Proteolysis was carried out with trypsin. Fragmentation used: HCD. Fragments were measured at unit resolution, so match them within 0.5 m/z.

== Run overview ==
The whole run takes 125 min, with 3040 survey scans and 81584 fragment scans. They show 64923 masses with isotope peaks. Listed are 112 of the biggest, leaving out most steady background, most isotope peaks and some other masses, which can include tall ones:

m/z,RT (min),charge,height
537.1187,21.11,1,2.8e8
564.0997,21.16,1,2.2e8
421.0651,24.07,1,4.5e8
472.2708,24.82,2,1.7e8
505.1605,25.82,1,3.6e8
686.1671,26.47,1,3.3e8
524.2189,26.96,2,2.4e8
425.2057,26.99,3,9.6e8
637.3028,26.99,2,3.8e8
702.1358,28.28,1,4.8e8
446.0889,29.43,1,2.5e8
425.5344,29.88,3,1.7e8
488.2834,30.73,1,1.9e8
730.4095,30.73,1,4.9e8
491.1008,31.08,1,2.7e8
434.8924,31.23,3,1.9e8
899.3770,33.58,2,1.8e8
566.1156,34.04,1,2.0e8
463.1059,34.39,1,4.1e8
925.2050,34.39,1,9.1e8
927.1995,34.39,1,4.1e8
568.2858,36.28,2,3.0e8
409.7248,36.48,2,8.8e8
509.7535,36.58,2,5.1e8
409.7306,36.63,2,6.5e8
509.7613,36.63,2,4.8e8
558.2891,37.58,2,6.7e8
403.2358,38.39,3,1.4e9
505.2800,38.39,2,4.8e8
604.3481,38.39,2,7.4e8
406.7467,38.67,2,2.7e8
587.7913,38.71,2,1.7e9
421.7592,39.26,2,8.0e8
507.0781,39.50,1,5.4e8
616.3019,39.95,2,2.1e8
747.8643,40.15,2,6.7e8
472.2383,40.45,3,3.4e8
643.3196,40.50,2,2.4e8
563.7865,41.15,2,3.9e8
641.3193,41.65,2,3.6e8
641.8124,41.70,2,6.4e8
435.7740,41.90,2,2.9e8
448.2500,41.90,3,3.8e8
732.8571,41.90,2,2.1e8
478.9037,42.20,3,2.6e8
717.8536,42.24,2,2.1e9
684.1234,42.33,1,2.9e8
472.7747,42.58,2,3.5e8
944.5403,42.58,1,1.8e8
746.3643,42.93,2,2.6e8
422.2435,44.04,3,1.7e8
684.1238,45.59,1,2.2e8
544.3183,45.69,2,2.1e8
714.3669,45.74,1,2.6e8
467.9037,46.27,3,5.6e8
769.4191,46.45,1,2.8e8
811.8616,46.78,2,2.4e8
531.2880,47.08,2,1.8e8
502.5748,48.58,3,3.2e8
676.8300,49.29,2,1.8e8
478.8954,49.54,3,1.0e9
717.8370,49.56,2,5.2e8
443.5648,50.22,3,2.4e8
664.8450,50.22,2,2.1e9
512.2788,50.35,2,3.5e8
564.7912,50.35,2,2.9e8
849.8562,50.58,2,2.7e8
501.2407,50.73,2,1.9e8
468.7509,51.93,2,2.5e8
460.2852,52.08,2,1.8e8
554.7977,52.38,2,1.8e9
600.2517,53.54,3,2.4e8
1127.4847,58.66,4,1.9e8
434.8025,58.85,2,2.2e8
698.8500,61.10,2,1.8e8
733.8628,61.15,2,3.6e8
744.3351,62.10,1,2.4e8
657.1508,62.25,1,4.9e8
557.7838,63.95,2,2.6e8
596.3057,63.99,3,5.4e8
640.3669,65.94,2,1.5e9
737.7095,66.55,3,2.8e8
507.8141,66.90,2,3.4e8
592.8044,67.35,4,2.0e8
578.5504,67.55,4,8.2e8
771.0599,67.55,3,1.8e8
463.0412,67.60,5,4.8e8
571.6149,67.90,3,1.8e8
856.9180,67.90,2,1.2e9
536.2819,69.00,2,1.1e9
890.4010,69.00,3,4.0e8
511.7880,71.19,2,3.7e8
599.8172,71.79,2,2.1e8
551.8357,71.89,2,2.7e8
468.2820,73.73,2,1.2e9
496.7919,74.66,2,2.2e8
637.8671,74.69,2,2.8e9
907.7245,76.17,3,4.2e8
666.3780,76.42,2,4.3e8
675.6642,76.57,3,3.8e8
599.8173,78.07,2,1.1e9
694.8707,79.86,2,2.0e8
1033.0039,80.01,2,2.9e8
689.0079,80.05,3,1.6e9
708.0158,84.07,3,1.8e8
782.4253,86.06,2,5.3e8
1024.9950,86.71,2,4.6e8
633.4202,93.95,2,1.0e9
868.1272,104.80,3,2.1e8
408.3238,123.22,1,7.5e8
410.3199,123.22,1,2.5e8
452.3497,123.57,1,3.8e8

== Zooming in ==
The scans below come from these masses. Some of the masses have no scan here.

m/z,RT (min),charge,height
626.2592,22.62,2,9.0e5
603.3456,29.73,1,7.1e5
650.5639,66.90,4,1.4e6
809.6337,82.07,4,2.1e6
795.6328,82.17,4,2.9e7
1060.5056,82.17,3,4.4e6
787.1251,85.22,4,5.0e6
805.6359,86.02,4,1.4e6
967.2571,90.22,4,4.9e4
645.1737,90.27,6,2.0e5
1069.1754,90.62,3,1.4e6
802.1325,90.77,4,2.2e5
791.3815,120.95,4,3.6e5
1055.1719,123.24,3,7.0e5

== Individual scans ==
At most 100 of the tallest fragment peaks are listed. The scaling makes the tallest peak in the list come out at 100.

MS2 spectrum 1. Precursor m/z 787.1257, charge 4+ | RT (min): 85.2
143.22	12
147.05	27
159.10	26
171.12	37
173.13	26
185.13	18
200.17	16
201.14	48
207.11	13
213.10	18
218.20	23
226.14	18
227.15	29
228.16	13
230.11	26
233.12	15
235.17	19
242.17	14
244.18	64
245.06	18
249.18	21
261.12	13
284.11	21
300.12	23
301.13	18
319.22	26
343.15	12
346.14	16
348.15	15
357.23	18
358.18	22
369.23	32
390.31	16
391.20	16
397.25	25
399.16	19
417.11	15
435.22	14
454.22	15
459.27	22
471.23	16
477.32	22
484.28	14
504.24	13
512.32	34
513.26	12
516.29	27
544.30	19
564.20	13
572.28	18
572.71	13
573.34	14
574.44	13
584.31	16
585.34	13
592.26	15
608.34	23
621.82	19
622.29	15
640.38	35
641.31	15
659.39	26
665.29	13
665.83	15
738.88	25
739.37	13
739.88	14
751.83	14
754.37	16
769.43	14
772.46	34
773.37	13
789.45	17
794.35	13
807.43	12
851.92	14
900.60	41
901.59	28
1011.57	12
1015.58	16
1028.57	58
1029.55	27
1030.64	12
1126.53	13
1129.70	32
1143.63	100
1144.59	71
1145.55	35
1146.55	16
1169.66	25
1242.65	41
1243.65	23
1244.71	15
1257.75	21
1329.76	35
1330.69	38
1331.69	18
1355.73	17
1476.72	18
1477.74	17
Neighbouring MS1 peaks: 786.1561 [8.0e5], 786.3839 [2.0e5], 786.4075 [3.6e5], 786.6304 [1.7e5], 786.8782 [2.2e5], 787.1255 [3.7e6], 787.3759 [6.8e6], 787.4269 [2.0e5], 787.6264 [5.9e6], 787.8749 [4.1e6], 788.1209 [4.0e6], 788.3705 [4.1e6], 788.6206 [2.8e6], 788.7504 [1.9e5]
Peptide call: KDPEGLFLQDNIVAEFSVDEN[Ammonia-loss]GHMSATAK
Confidence: 70%
Alternatives: other [30%]
Peak labels:
m/z 147.05: y1
m/z 171.12: b3++
m/z 200.17: y2-H2O
m/z 218.20: y2
m/z 227.15: b2-NH3
m/z 244.18: b2
m/z 319.22: y3
m/z 390.31: y4
m/z 477.32: y5
m/z 572.28: y11++ or b10++
m/z 608.34: y6
m/z 621.82: y12++
m/z 640.38: b6
m/z 641.31: b6 isotope
m/z 738.88: y14++
m/z 769.43: b7-H2O
m/z 900.60: b8
m/z 901.59: b8 isotope
m/z 1011.57: b9-NH3 or y10-NH3
m/z 1028.57: y10
m/z 1029.55: y10 isotope
m/z 1126.53: y11-NH3 or b10-NH3
m/z 1143.63: b10 or y11
m/z 1242.65: y12
m/z 1243.65: y12 isotope
m/z 1257.75: b11
m/z 1329.76: y13
m/z 1476.72: y14
m/z 1477.74: y14 isotope

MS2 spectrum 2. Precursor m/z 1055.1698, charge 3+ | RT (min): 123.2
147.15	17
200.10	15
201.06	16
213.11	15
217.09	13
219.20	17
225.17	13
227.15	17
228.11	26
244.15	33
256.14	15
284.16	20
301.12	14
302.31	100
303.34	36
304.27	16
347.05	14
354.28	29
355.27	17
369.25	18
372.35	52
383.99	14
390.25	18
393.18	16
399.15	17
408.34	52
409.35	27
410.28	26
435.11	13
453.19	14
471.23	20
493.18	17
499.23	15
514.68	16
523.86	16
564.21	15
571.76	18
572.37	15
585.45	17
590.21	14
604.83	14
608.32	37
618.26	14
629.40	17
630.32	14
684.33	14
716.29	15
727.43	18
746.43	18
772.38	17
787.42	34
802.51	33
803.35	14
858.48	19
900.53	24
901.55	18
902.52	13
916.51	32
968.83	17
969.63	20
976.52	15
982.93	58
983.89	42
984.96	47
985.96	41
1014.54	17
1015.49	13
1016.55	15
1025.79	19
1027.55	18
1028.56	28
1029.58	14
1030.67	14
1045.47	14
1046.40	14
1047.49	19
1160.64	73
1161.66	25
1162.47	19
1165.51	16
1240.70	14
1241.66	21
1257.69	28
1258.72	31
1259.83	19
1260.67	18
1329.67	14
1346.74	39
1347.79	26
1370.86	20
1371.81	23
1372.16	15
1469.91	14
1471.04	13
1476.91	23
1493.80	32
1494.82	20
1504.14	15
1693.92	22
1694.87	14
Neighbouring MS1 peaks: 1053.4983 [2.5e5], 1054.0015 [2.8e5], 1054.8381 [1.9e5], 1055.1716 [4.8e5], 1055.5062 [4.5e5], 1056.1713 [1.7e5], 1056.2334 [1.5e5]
Peptide call: KDPEGLFLQDN[Deamidated]IVAEFSVDENGHMSATAK
Confidence: 30%
Alternatives: KDPEGLFLQDNIVAEFSVDENGHMSATAK with an M+1 precursor [15%]; other [55%]
Peak labels (top candidate):
m/z 147.15: y1
m/z 227.15: b2-NH3
m/z 244.15: b2
m/z 302.31: y3-NH3
m/z 372.35: y4-H2O
m/z 390.25: y4
m/z 572.37: b10++
m/z 608.32: y6
m/z 727.43: y7-H2O
m/z 787.42: b7
m/z 802.51: y8
m/z 803.35: y8 isotope
m/z 900.53: b8
m/z 901.55: b8 isotope
m/z 916.51: y9
m/z 982.93: b27+++
m/z 1027.55: y10-H2O
m/z 1028.56: b9 or y10-NH3
m/z 1045.47: y10
m/z 1160.64: y11
m/z 1161.66: y11 isotope
m/z 1240.70: b11-H2O
m/z 1241.66: y12-H2O or b11-NH3
m/z 1258.72: b11
m/z 1259.83: b11 isotope
m/z 1329.67: y13-NH3
m/z 1346.74: y13
m/z 1371.81: b12
m/z 1493.80: y14
m/z 1494.82: y14 isotope
m/z 1693.92: y16
m/z 1694.87: y16 isotope

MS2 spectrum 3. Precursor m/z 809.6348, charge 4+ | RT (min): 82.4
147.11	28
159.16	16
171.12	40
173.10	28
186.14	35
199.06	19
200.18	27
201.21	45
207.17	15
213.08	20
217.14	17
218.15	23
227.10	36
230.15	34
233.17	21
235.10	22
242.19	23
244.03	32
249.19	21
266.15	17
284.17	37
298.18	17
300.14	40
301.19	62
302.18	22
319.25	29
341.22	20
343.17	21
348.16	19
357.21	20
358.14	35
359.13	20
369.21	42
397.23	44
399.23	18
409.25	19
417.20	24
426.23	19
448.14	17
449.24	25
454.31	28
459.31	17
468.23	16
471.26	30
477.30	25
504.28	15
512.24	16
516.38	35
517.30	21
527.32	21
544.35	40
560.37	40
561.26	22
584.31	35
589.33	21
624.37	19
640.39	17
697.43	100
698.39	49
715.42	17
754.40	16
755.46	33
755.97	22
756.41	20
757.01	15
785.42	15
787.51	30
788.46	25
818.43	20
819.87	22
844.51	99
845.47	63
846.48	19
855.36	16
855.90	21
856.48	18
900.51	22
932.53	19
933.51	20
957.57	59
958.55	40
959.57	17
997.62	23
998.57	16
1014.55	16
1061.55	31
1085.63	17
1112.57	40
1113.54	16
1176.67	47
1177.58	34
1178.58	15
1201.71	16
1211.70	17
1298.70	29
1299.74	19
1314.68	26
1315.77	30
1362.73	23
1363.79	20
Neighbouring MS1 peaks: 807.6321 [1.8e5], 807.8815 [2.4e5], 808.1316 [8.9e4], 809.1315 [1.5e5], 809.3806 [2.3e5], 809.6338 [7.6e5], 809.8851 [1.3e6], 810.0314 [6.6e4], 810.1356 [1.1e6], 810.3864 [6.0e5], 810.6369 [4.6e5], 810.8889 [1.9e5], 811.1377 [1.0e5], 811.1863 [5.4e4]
Peptide call: [Carbamidomethyl]-KDPEGLFLQDNIVAEFSVDENGHM[Oxidation]SATAK
Confidence: 55%
Alternatives: K[Carbamidomethyl]DPEGLFLQDNIVAEFSVDENGHM[Oxidation]SATAK [10%]; KDPE[Carbamidomethyl]GLFLQDNIVAEFSVDENGHM[Oxidation]SATAK [10%]; other [25%]
The fragments leave the site open.
Peak labels (top candidate):
m/z 147.11: y1
m/z 186.14: b1
m/z 201.21: y2-NH3
m/z 218.15: y2
m/z 284.17: b2-NH3
m/z 301.19: b2
m/z 319.25: y3
m/z 459.31: y5-H2O
m/z 477.30: y5
m/z 527.32: b4
m/z 584.31: b5
m/z 624.37: y6
m/z 697.43: b6
m/z 698.39: b6 isotope
m/z 755.46: y14++
m/z 818.43: y8
m/z 819.87: y15++
m/z 844.51: b7
m/z 845.47: b7 isotope
m/z 932.53: y9
m/z 957.57: b8
m/z 958.55: b8 isotope
m/z 1061.55: y10
m/z 1085.63: b9
m/z 1176.67: y11
m/z 1177.58: y11 isotope
m/z 1314.68: b11
m/z 1362.73: y13
m/z 1363.79: y13 isotope

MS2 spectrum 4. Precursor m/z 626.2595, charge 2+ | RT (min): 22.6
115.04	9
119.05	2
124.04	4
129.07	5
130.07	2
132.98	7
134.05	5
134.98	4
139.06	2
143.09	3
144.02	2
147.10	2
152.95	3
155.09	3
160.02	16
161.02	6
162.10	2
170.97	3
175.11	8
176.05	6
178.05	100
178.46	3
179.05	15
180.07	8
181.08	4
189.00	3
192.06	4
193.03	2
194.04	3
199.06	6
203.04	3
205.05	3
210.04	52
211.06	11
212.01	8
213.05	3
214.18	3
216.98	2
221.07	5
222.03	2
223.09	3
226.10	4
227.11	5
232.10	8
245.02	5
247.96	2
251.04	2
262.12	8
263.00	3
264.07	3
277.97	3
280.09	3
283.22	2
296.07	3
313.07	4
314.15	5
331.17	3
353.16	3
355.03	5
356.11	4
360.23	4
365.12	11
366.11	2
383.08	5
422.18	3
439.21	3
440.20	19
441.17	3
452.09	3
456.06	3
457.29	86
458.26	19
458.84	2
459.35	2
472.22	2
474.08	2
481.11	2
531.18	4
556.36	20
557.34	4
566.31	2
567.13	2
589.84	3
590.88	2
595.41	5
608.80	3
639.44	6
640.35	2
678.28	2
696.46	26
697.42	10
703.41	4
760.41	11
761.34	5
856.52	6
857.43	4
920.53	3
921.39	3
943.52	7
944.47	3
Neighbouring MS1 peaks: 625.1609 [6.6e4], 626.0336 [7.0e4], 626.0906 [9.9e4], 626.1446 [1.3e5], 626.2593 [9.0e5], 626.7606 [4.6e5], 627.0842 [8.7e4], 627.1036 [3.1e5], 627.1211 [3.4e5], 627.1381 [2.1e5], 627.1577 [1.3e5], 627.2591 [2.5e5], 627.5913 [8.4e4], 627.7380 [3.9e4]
Peptide call: EDSC[Carbamidomethyl]GM[Oxidation]VPQGR
Confidence: 99%
Peak labels:
m/z 175.11: y1
m/z 227.11: b2-H2O
m/z 232.10: y2
m/z 245.02: b2
m/z 314.15: b3-H2O
m/z 360.23: y3
m/z 440.20: y4-NH3
m/z 441.17: y4-NH3 isotope
m/z 457.29: y4
m/z 458.26: y4 isotope
m/z 474.08: b4-H2O
m/z 531.18: b5-H2O
m/z 556.36: y5
m/z 557.34: y5 isotope
m/z 678.28: b6-H2O
m/z 703.41: y6
m/z 760.41: y7
m/z 761.34: y7 isotope
m/z 920.53: y8

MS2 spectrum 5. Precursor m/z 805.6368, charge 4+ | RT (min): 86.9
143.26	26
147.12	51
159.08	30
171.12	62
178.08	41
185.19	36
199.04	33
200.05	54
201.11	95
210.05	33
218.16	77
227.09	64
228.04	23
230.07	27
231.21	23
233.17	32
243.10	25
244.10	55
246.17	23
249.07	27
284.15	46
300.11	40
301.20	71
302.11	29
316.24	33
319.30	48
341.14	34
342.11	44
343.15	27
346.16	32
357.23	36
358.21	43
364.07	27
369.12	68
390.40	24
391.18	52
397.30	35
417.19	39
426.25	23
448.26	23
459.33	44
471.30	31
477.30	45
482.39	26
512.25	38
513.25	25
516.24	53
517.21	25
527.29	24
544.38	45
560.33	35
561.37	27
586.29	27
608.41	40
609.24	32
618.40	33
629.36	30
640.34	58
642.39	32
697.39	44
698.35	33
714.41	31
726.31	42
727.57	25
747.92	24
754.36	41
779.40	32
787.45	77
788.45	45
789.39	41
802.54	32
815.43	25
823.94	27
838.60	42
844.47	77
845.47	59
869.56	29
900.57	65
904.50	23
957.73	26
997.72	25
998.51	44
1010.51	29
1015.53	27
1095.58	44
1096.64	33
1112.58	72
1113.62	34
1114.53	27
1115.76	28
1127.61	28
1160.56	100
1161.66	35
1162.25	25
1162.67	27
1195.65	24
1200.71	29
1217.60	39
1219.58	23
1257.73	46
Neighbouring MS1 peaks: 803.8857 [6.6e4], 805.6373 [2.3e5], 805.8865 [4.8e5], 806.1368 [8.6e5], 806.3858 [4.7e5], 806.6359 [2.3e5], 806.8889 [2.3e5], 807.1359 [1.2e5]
Peptide call: unassigned

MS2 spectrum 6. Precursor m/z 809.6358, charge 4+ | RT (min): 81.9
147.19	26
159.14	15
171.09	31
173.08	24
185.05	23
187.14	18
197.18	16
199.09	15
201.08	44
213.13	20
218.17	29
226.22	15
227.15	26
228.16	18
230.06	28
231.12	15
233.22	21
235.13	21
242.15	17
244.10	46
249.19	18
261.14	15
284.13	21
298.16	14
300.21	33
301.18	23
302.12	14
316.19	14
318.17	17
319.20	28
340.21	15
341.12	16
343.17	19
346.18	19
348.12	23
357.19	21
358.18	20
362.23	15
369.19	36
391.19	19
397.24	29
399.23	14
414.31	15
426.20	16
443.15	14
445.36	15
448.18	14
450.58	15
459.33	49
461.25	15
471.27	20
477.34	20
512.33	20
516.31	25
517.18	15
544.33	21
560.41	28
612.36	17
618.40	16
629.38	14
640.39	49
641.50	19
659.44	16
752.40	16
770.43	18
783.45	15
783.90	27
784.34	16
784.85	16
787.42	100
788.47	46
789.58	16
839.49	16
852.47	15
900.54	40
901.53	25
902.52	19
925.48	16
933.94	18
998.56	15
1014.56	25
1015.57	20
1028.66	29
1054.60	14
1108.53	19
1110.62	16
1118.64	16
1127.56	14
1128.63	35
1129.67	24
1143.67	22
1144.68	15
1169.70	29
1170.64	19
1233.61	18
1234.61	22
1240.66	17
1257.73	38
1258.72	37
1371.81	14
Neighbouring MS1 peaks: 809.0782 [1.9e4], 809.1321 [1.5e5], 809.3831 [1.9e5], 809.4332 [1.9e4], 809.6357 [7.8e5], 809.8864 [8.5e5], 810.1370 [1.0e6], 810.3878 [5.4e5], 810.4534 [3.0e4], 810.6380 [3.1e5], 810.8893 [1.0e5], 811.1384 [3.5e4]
Peptide call: KDPEGLFLQDNIVAEFSVDENGH[Carbamidomethyl]M[Oxidation]SATAK
Confidence: 50%
Alternatives: KDPEGLFLQDNIVAEFSVDE[Carbamidomethyl]NGHM[Oxidation]SATAK [15%]; other [35%]
The fragments leave the site open.
Peak labels (top candidate):
m/z 147.19: y1
m/z 171.09: b3++
m/z 218.17: y2
m/z 227.15: b2-NH3
m/z 244.10: b2
m/z 319.20: y3
m/z 459.33: y5-H2O
m/z 477.34: y5
m/z 612.36: a6
m/z 629.38: b11++
m/z 640.39: b6
m/z 641.50: b6 isotope
m/z 770.43: b7-NH3
m/z 783.90: y14++
m/z 787.42: b7
m/z 788.47: b7 isotope
m/z 900.54: b8
m/z 901.53: b8 isotope
m/z 1028.66: b9
m/z 1118.64: y10
m/z 1143.67: b10
m/z 1144.68: b10 isotope
m/z 1233.61: y11
m/z 1240.66: b11-NH3
m/z 1257.73: b11
m/z 1258.72: b11 isotope

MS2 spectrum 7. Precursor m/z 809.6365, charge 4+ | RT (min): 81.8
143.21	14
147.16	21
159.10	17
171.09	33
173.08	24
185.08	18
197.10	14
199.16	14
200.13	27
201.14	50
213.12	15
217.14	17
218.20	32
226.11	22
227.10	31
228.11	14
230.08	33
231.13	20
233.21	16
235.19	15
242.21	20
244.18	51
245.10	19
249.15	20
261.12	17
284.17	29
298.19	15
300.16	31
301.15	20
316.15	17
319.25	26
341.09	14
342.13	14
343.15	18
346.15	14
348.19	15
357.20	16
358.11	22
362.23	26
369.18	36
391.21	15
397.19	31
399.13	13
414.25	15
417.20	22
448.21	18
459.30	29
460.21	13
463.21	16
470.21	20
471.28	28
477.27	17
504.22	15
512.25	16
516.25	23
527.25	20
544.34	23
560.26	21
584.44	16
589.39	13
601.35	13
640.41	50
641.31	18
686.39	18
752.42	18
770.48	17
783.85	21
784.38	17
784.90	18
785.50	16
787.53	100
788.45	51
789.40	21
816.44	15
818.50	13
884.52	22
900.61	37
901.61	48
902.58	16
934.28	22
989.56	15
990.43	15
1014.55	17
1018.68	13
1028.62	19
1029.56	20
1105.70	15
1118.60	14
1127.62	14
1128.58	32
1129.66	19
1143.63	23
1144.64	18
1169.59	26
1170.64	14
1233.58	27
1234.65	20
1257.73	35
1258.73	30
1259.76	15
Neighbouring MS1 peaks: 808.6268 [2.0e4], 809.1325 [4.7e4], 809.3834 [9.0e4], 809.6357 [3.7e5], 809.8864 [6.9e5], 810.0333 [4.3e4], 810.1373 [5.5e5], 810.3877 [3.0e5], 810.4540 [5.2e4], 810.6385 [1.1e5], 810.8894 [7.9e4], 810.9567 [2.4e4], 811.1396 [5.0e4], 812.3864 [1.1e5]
Peptide call: KDPEGLFLQDNIVAEFSVDENGH[Carbamidomethyl]M[Oxidation]SATAK
Confidence: 55%
Alternatives: KDPEGLFLQDNIVAEFSVDE[Carbamidomethyl]NGHM[Oxidation]SATAK [10%]; other [35%]
The fragments leave the site open.
Peak labels (top candidate):
m/z 147.16: y1
m/z 171.09: b3++
m/z 201.14: y2-NH3
m/z 218.20: y2
m/z 244.18: b2
m/z 319.25: y3
m/z 459.30: y5-H2O
m/z 470.21: b4
m/z 477.27: y5
m/z 527.25: b5
m/z 640.41: b6
m/z 641.31: b6 isotope
m/z 770.48: b7-NH3
m/z 783.85: y14++
m/z 787.53: b7
m/z 788.45: b7 isotope
m/z 818.50: y7
m/z 900.61: b8
m/z 989.56: y9
m/z 1028.62: b9
m/z 1118.60: y10
m/z 1143.63: b10
m/z 1144.64: b10 isotope
m/z 1233.58: y11
m/z 1234.65: y11 isotope
m/z 1257.73: b11
m/z 1258.73: b11 isotope

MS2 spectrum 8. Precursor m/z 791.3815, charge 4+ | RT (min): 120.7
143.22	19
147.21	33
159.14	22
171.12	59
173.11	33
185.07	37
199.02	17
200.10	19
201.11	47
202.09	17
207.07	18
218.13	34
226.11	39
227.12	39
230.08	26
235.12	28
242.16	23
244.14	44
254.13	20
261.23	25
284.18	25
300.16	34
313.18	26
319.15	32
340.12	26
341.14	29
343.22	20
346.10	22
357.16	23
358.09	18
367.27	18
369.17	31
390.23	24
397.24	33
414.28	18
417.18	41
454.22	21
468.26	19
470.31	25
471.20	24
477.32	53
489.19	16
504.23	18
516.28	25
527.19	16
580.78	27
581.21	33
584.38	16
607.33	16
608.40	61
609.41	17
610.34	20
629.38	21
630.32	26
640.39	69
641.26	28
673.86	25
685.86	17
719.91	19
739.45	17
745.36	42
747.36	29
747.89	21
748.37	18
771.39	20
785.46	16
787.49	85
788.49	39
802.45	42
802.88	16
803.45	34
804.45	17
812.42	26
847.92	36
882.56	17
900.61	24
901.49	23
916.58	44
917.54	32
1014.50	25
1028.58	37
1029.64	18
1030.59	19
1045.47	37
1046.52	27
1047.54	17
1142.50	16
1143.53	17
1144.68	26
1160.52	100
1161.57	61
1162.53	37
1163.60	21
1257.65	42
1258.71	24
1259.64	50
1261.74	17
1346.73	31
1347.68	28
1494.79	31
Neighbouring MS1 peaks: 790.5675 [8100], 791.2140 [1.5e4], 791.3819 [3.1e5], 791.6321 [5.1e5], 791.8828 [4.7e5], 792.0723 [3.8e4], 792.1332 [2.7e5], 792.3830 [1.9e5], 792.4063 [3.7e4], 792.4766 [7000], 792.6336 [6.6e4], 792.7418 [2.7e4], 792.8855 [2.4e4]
Peptide call: KDPEGLFLQDNIVAEFSVDENGHMSATAK
Confidence: 99%
Peak labels:
m/z 147.21: y1
m/z 171.12: b3++
m/z 218.13: y2
m/z 244.14: b2
m/z 313.18: a3
m/z 319.15: y3
m/z 341.14: b3
m/z 390.23: y4
m/z 470.31: b4
m/z 477.32: y5
m/z 527.19: b5
m/z 580.78: y11++
m/z 608.40: y6
m/z 609.41: y6 isotope
m/z 629.38: b11++
m/z 640.39: b6
m/z 641.26: b6 isotope
m/z 673.86: y13++
m/z 685.86: b12++
m/z 745.36: y7
m/z 747.36: y14++
m/z 787.49: b7
m/z 788.49: b7 isotope
m/z 802.45: y8
m/z 882.56: b8-H2O
m/z 916.58: y9
m/z 917.54: y9 isotope
m/z 1028.58: b9
m/z 1029.64: b9 isotope
m/z 1045.47: y10
m/z 1046.52: y10 isotope
m/z 1142.50: y11-H2O
m/z 1143.53: b10 or y11-NH3
m/z 1160.52: y11
m/z 1161.57: y11 isotope
m/z 1257.65: b11
m/z 1258.71: b11 isotope
m/z 1259.64: y12
m/z 1346.73: y13
m/z 1347.68: y13 isotope

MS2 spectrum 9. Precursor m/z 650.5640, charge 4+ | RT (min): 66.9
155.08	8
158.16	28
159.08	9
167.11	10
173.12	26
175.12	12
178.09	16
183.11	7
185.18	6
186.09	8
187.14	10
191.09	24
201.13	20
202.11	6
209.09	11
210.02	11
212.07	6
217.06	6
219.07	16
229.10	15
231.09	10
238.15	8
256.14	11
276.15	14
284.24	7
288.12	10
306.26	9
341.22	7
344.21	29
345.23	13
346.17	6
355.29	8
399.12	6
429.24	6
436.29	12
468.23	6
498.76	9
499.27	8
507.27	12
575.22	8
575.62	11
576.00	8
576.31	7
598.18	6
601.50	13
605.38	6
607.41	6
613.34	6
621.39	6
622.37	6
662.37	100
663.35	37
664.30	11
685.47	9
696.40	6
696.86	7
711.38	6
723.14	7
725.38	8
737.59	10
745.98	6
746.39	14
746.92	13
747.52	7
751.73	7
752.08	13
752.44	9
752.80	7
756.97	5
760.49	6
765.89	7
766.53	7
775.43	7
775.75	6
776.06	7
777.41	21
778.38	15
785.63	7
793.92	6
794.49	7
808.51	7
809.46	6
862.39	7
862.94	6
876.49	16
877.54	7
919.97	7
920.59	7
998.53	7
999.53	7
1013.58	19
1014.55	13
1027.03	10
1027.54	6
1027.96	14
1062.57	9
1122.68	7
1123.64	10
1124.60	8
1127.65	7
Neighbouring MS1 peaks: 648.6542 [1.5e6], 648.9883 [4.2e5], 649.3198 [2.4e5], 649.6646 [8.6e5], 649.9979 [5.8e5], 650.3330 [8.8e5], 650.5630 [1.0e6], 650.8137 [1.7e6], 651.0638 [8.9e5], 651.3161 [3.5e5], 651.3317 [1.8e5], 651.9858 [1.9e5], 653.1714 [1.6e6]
Peptide call: GTFANLSELHC[Carbamidomethyl]DKLHVDPENFR
Confidence: 65%
Alternatives: GAFASLSELH[Carbamidomethyl]C[Carbamidomethyl]DKLHVDPENFR [10%]; [Carbamidomethyl]-GAFASLSELHC[Carbamidomethyl]DKLHVDPENFR [5%]; other [20%]
Peak labels (top candidate):
m/z 158.16: y1-NH3
m/z 175.12: y1
m/z 288.12: b3-H2O
m/z 306.26: b3
m/z 436.29: y3
m/z 507.27: y8++
m/z 575.62: b15+++
m/z 662.37: y5
m/z 663.35: y5 isotope
m/z 685.47: y11++
m/z 737.59: b13++
m/z 777.41: y6
m/z 793.92: b14++
m/z 876.49: y7
m/z 877.54: y7 isotope
m/z 998.53: y16++
m/z 1013.58: y8
m/z 1014.55: y8 isotope

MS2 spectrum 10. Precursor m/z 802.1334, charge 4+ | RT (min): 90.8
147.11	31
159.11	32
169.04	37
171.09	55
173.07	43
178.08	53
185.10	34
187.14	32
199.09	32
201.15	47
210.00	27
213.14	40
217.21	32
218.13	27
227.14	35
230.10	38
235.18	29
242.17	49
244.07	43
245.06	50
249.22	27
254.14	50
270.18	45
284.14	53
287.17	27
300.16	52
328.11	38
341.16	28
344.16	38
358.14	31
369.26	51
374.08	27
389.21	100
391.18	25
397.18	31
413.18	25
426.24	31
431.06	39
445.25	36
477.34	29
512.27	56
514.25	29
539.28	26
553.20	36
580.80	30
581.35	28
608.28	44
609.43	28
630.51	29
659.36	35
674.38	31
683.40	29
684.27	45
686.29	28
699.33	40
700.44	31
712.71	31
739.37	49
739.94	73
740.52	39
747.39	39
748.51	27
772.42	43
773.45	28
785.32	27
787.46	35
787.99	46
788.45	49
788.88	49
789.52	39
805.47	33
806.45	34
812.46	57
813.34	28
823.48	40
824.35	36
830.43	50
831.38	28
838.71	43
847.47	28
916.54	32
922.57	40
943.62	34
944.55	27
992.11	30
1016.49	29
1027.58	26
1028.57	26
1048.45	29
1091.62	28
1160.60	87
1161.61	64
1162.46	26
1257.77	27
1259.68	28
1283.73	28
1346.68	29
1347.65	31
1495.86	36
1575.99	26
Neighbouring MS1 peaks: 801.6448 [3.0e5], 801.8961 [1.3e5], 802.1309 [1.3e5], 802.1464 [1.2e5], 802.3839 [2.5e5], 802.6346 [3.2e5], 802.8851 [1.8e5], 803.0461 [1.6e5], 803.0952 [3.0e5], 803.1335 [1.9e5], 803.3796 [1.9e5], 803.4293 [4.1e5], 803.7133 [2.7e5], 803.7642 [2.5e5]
Peptide call: no confident match

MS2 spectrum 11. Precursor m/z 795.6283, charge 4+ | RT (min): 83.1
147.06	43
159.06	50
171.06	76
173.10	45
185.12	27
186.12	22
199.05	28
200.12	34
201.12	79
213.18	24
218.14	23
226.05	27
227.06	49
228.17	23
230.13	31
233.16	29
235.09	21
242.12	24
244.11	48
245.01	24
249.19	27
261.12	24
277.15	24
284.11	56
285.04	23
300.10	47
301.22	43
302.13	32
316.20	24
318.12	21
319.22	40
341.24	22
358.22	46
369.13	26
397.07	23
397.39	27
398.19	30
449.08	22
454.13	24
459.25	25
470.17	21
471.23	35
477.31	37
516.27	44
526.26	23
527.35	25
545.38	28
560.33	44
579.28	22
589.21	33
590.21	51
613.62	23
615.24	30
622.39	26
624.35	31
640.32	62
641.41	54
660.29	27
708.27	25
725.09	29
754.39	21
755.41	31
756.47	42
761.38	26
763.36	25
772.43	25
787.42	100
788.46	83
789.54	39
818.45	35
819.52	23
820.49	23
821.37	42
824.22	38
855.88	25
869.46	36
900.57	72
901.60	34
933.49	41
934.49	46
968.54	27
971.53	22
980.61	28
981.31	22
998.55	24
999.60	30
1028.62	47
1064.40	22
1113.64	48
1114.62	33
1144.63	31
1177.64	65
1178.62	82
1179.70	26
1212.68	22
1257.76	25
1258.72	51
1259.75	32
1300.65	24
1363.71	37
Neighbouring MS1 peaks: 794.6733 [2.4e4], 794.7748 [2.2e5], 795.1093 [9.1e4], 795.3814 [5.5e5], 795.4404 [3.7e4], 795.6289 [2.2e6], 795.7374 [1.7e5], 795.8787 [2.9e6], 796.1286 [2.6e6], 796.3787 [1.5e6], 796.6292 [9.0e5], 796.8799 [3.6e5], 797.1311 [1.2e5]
Compared with scan 8, the neutral mass is about 16.99 Da heavier. The peaks in common include that scan's b6, b7, b9, b11, y1, y2, y3 and y5. Moved by the same mass: scan 8's y9 to 933.49, y11 to 1177.64, y13 to 1363.71.
Peptide call: KDPEGLFLQDNIVAEFSVDEN[Deamidated]GHM[Oxidation]SATAK
Confidence: 95%
Peak labels:
m/z 147.06: y1
m/z 200.12: y2-H2O
m/z 218.14: y2
m/z 226.05: b2-H2O
m/z 244.11: b2
m/z 319.22: y3
m/z 341.24: b3
m/z 459.25: y5-H2O
m/z 470.17: b4
m/z 477.31: y5
m/z 527.35: b5
m/z 622.39: b6-H2O
m/z 624.35: y6
m/z 640.32: b6
m/z 761.38: y7
m/z 787.42: b7
m/z 818.45: y8
m/z 819.52: y8 isotope
m/z 820.49: y15++
m/z 855.88: y16++
m/z 900.57: b8
m/z 901.60: b8 isotope
m/z 933.49: y9
m/z 1028.62: b9
m/z 1177.64: y11
m/z 1257.76: b11
m/z 1363.71: y13

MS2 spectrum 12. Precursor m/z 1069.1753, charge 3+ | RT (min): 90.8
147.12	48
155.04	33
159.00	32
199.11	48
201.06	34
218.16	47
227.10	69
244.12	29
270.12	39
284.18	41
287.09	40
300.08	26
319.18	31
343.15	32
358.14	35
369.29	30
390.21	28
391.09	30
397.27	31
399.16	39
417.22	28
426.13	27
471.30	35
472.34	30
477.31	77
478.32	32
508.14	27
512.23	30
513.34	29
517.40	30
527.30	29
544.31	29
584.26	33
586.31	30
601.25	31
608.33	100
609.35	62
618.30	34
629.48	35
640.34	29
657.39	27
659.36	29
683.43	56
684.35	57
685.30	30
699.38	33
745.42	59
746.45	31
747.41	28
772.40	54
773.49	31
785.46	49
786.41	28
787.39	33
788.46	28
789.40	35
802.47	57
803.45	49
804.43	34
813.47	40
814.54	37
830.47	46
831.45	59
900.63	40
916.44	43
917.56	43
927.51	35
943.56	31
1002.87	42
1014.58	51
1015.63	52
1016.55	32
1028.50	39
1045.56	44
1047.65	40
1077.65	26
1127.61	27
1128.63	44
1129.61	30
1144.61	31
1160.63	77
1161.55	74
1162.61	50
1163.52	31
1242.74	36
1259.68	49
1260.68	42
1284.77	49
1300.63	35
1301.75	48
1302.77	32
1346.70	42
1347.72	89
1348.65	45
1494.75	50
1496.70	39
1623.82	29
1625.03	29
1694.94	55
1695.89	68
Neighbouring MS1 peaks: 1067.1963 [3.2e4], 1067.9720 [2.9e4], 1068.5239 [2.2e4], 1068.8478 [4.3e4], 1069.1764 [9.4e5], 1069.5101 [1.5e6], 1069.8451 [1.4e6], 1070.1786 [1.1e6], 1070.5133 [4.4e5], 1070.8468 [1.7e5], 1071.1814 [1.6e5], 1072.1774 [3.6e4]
Peptide call: [Carbamyl]-KDPEGLFLQDNIVAEFSVDENGHMSATAK
Confidence: 45%
Alternatives: other [55%]
Peak labels:
m/z 147.12: y1
m/z 218.16: y2
m/z 319.18: y3
m/z 390.21: y4
m/z 477.31: y5
m/z 478.32: y5 isotope
m/z 527.30: b9-H2O++
m/z 608.33: y6
m/z 683.43: b6
m/z 745.42: y7
m/z 746.45: y7 isotope
m/z 802.47: y8
m/z 830.47: b7
m/z 916.44: y9
m/z 943.56: b8
m/z 1045.56: y10
m/z 1160.63: y11
m/z 1259.68: y12
m/z 1260.68: y12 isotope
m/z 1300.63: b11
m/z 1346.70: y13
m/z 1494.75: b27++

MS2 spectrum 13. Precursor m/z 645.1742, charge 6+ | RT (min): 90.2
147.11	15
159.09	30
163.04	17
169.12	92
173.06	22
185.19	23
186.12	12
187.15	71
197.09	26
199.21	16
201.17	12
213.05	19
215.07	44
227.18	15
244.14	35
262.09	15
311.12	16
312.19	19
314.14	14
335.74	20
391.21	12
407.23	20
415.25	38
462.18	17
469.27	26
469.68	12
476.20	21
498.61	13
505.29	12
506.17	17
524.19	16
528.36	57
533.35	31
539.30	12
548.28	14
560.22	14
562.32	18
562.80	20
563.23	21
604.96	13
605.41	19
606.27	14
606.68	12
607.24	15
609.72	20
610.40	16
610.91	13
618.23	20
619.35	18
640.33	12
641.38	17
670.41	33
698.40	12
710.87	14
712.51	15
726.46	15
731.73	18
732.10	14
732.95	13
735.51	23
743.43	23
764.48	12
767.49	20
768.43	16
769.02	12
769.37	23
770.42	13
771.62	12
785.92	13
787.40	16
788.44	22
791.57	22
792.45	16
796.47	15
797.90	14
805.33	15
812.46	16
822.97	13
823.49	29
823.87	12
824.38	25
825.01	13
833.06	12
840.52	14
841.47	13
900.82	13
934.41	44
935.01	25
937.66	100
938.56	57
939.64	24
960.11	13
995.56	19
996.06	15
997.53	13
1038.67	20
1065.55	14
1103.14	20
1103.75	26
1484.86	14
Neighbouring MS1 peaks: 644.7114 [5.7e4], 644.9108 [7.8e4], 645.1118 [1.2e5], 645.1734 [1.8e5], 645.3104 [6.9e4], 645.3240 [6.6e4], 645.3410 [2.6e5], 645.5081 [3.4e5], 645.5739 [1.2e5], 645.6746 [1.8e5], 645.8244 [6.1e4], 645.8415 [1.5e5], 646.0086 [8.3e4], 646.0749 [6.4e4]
Peptide call: VDPVNFKLLSHSLLVTLAC[Carbamidomethyl]HHPSDFTPAVHASLDK
Confidence: 99%
Peak labels:
m/z 147.11: y1
m/z 187.15: a2
m/z 197.09: b2-H2O
m/z 215.07: b2
m/z 244.14: y2-H2O
m/z 262.09: y2
m/z 312.19: b3
m/z 462.18: y4
m/z 533.35: y5
m/z 670.41: y6
m/z 769.37: y7
m/z 770.42: y7 isotope
m/z 840.52: y8
m/z 937.66: y9
m/z 938.56: y9 isotope
m/z 960.11: y17++
m/z 995.56: y18++
m/z 1038.67: y10
m/z 1484.86: y14

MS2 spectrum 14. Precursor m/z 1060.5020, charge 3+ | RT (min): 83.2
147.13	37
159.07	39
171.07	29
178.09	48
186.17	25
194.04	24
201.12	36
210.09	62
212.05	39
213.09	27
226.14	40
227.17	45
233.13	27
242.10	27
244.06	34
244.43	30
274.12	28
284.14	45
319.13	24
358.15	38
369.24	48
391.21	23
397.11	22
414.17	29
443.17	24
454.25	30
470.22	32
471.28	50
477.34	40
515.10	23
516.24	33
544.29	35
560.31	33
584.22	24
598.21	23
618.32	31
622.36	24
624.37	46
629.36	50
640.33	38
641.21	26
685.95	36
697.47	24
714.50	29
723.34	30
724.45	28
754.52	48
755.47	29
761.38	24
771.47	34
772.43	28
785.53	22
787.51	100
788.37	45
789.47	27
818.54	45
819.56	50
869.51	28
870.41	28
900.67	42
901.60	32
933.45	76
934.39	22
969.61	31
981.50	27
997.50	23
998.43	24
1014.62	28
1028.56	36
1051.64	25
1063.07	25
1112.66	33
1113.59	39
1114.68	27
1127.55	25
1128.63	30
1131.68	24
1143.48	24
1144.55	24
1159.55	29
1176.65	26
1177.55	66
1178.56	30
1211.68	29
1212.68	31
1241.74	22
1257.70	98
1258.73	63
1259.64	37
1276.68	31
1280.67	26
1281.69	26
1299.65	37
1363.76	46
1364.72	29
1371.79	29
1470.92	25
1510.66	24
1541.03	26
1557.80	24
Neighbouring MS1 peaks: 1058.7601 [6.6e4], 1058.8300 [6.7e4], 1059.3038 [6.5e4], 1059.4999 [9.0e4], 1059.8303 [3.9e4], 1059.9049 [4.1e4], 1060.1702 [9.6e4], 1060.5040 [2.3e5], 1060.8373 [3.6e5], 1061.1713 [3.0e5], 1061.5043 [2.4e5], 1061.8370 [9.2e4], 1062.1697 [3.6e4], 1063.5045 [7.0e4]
The same neutral mass as scan 11, in a different charge state and at about the same time. The peaks in common include scan 11's y3, y5, y6, y7, y8, y9, y11 and y13.
Peptide call: KDPEGLFLQDNIVAEFSVDEN[Deamidated]GHM[Oxidation]SATAK
Confidence: 95%
Peak labels:
m/z 147.13: y1
m/z 244.06: b2
m/z 319.13: y3
m/z 470.22: b4
m/z 477.34: y5
m/z 515.10: b9++
m/z 622.36: b6-H2O
m/z 624.37: y6
m/z 629.36: b11++
m/z 640.33: b6
m/z 685.95: b12++
m/z 761.38: y7
m/z 787.51: b7
m/z 788.37: b7 isotope
m/z 818.54: y8
m/z 933.45: y9
m/z 934.39: y9 isotope
m/z 1028.56: b9
m/z 1131.68: y21-H2O++
m/z 1159.55: y11-H2O
m/z 1177.55: y11
m/z 1178.56: y11 isotope
m/z 1257.70: b11
m/z 1258.73: b11 isotope
m/z 1276.68: y12
m/z 1363.76: y13
m/z 1364.72: y13 isotope
m/z 1510.66: y14
m/z 1541.03: b14

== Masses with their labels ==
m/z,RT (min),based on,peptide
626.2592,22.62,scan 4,EDSC[Carbamidomethyl]GM[Oxidation]VPQGR
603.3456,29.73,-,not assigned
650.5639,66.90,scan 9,GTFANLSELHC[Carbamidomethyl]DKLHVDPENFR (uncertain)
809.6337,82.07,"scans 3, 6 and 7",KDPEGLFLQDNIVAEFSVDENGH[Carbamidomethyl]M[Oxidation]SATAK (uncertain)
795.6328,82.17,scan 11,KDPEGLFLQDNIVAEFSVDEN[Deamidated]GHM[Oxidation]SATAK
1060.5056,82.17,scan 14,KDPEGLFLQDNIVAEFSVDEN[Deamidated]GHM[Oxidation]SATAK
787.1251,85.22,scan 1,KDPEGLFLQDNIVAEFSVDEN[Ammonia-loss]GHMSATAK (uncertain)
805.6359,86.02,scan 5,not assigned
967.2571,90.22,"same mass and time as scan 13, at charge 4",VDPVNFKLLSHSLLVTLAC[Carbamidomethyl]HHPSDFTPAVHASLDK
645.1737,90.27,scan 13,VDPVNFKLLSHSLLVTLAC[Carbamidomethyl]HHPSDFTPAVHASLDK
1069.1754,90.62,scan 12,[Carbamyl]-KDPEGLFLQDNIVAEFSVDENGHMSATAK (only a guess)
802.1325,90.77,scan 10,not assigned
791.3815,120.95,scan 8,KDPEGLFLQDNIVAEFSVDENGHMSATAK
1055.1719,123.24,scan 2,KDPEGLFLQDN[Deamidated]IVAEFSVDENGHMSATAK (only a guess)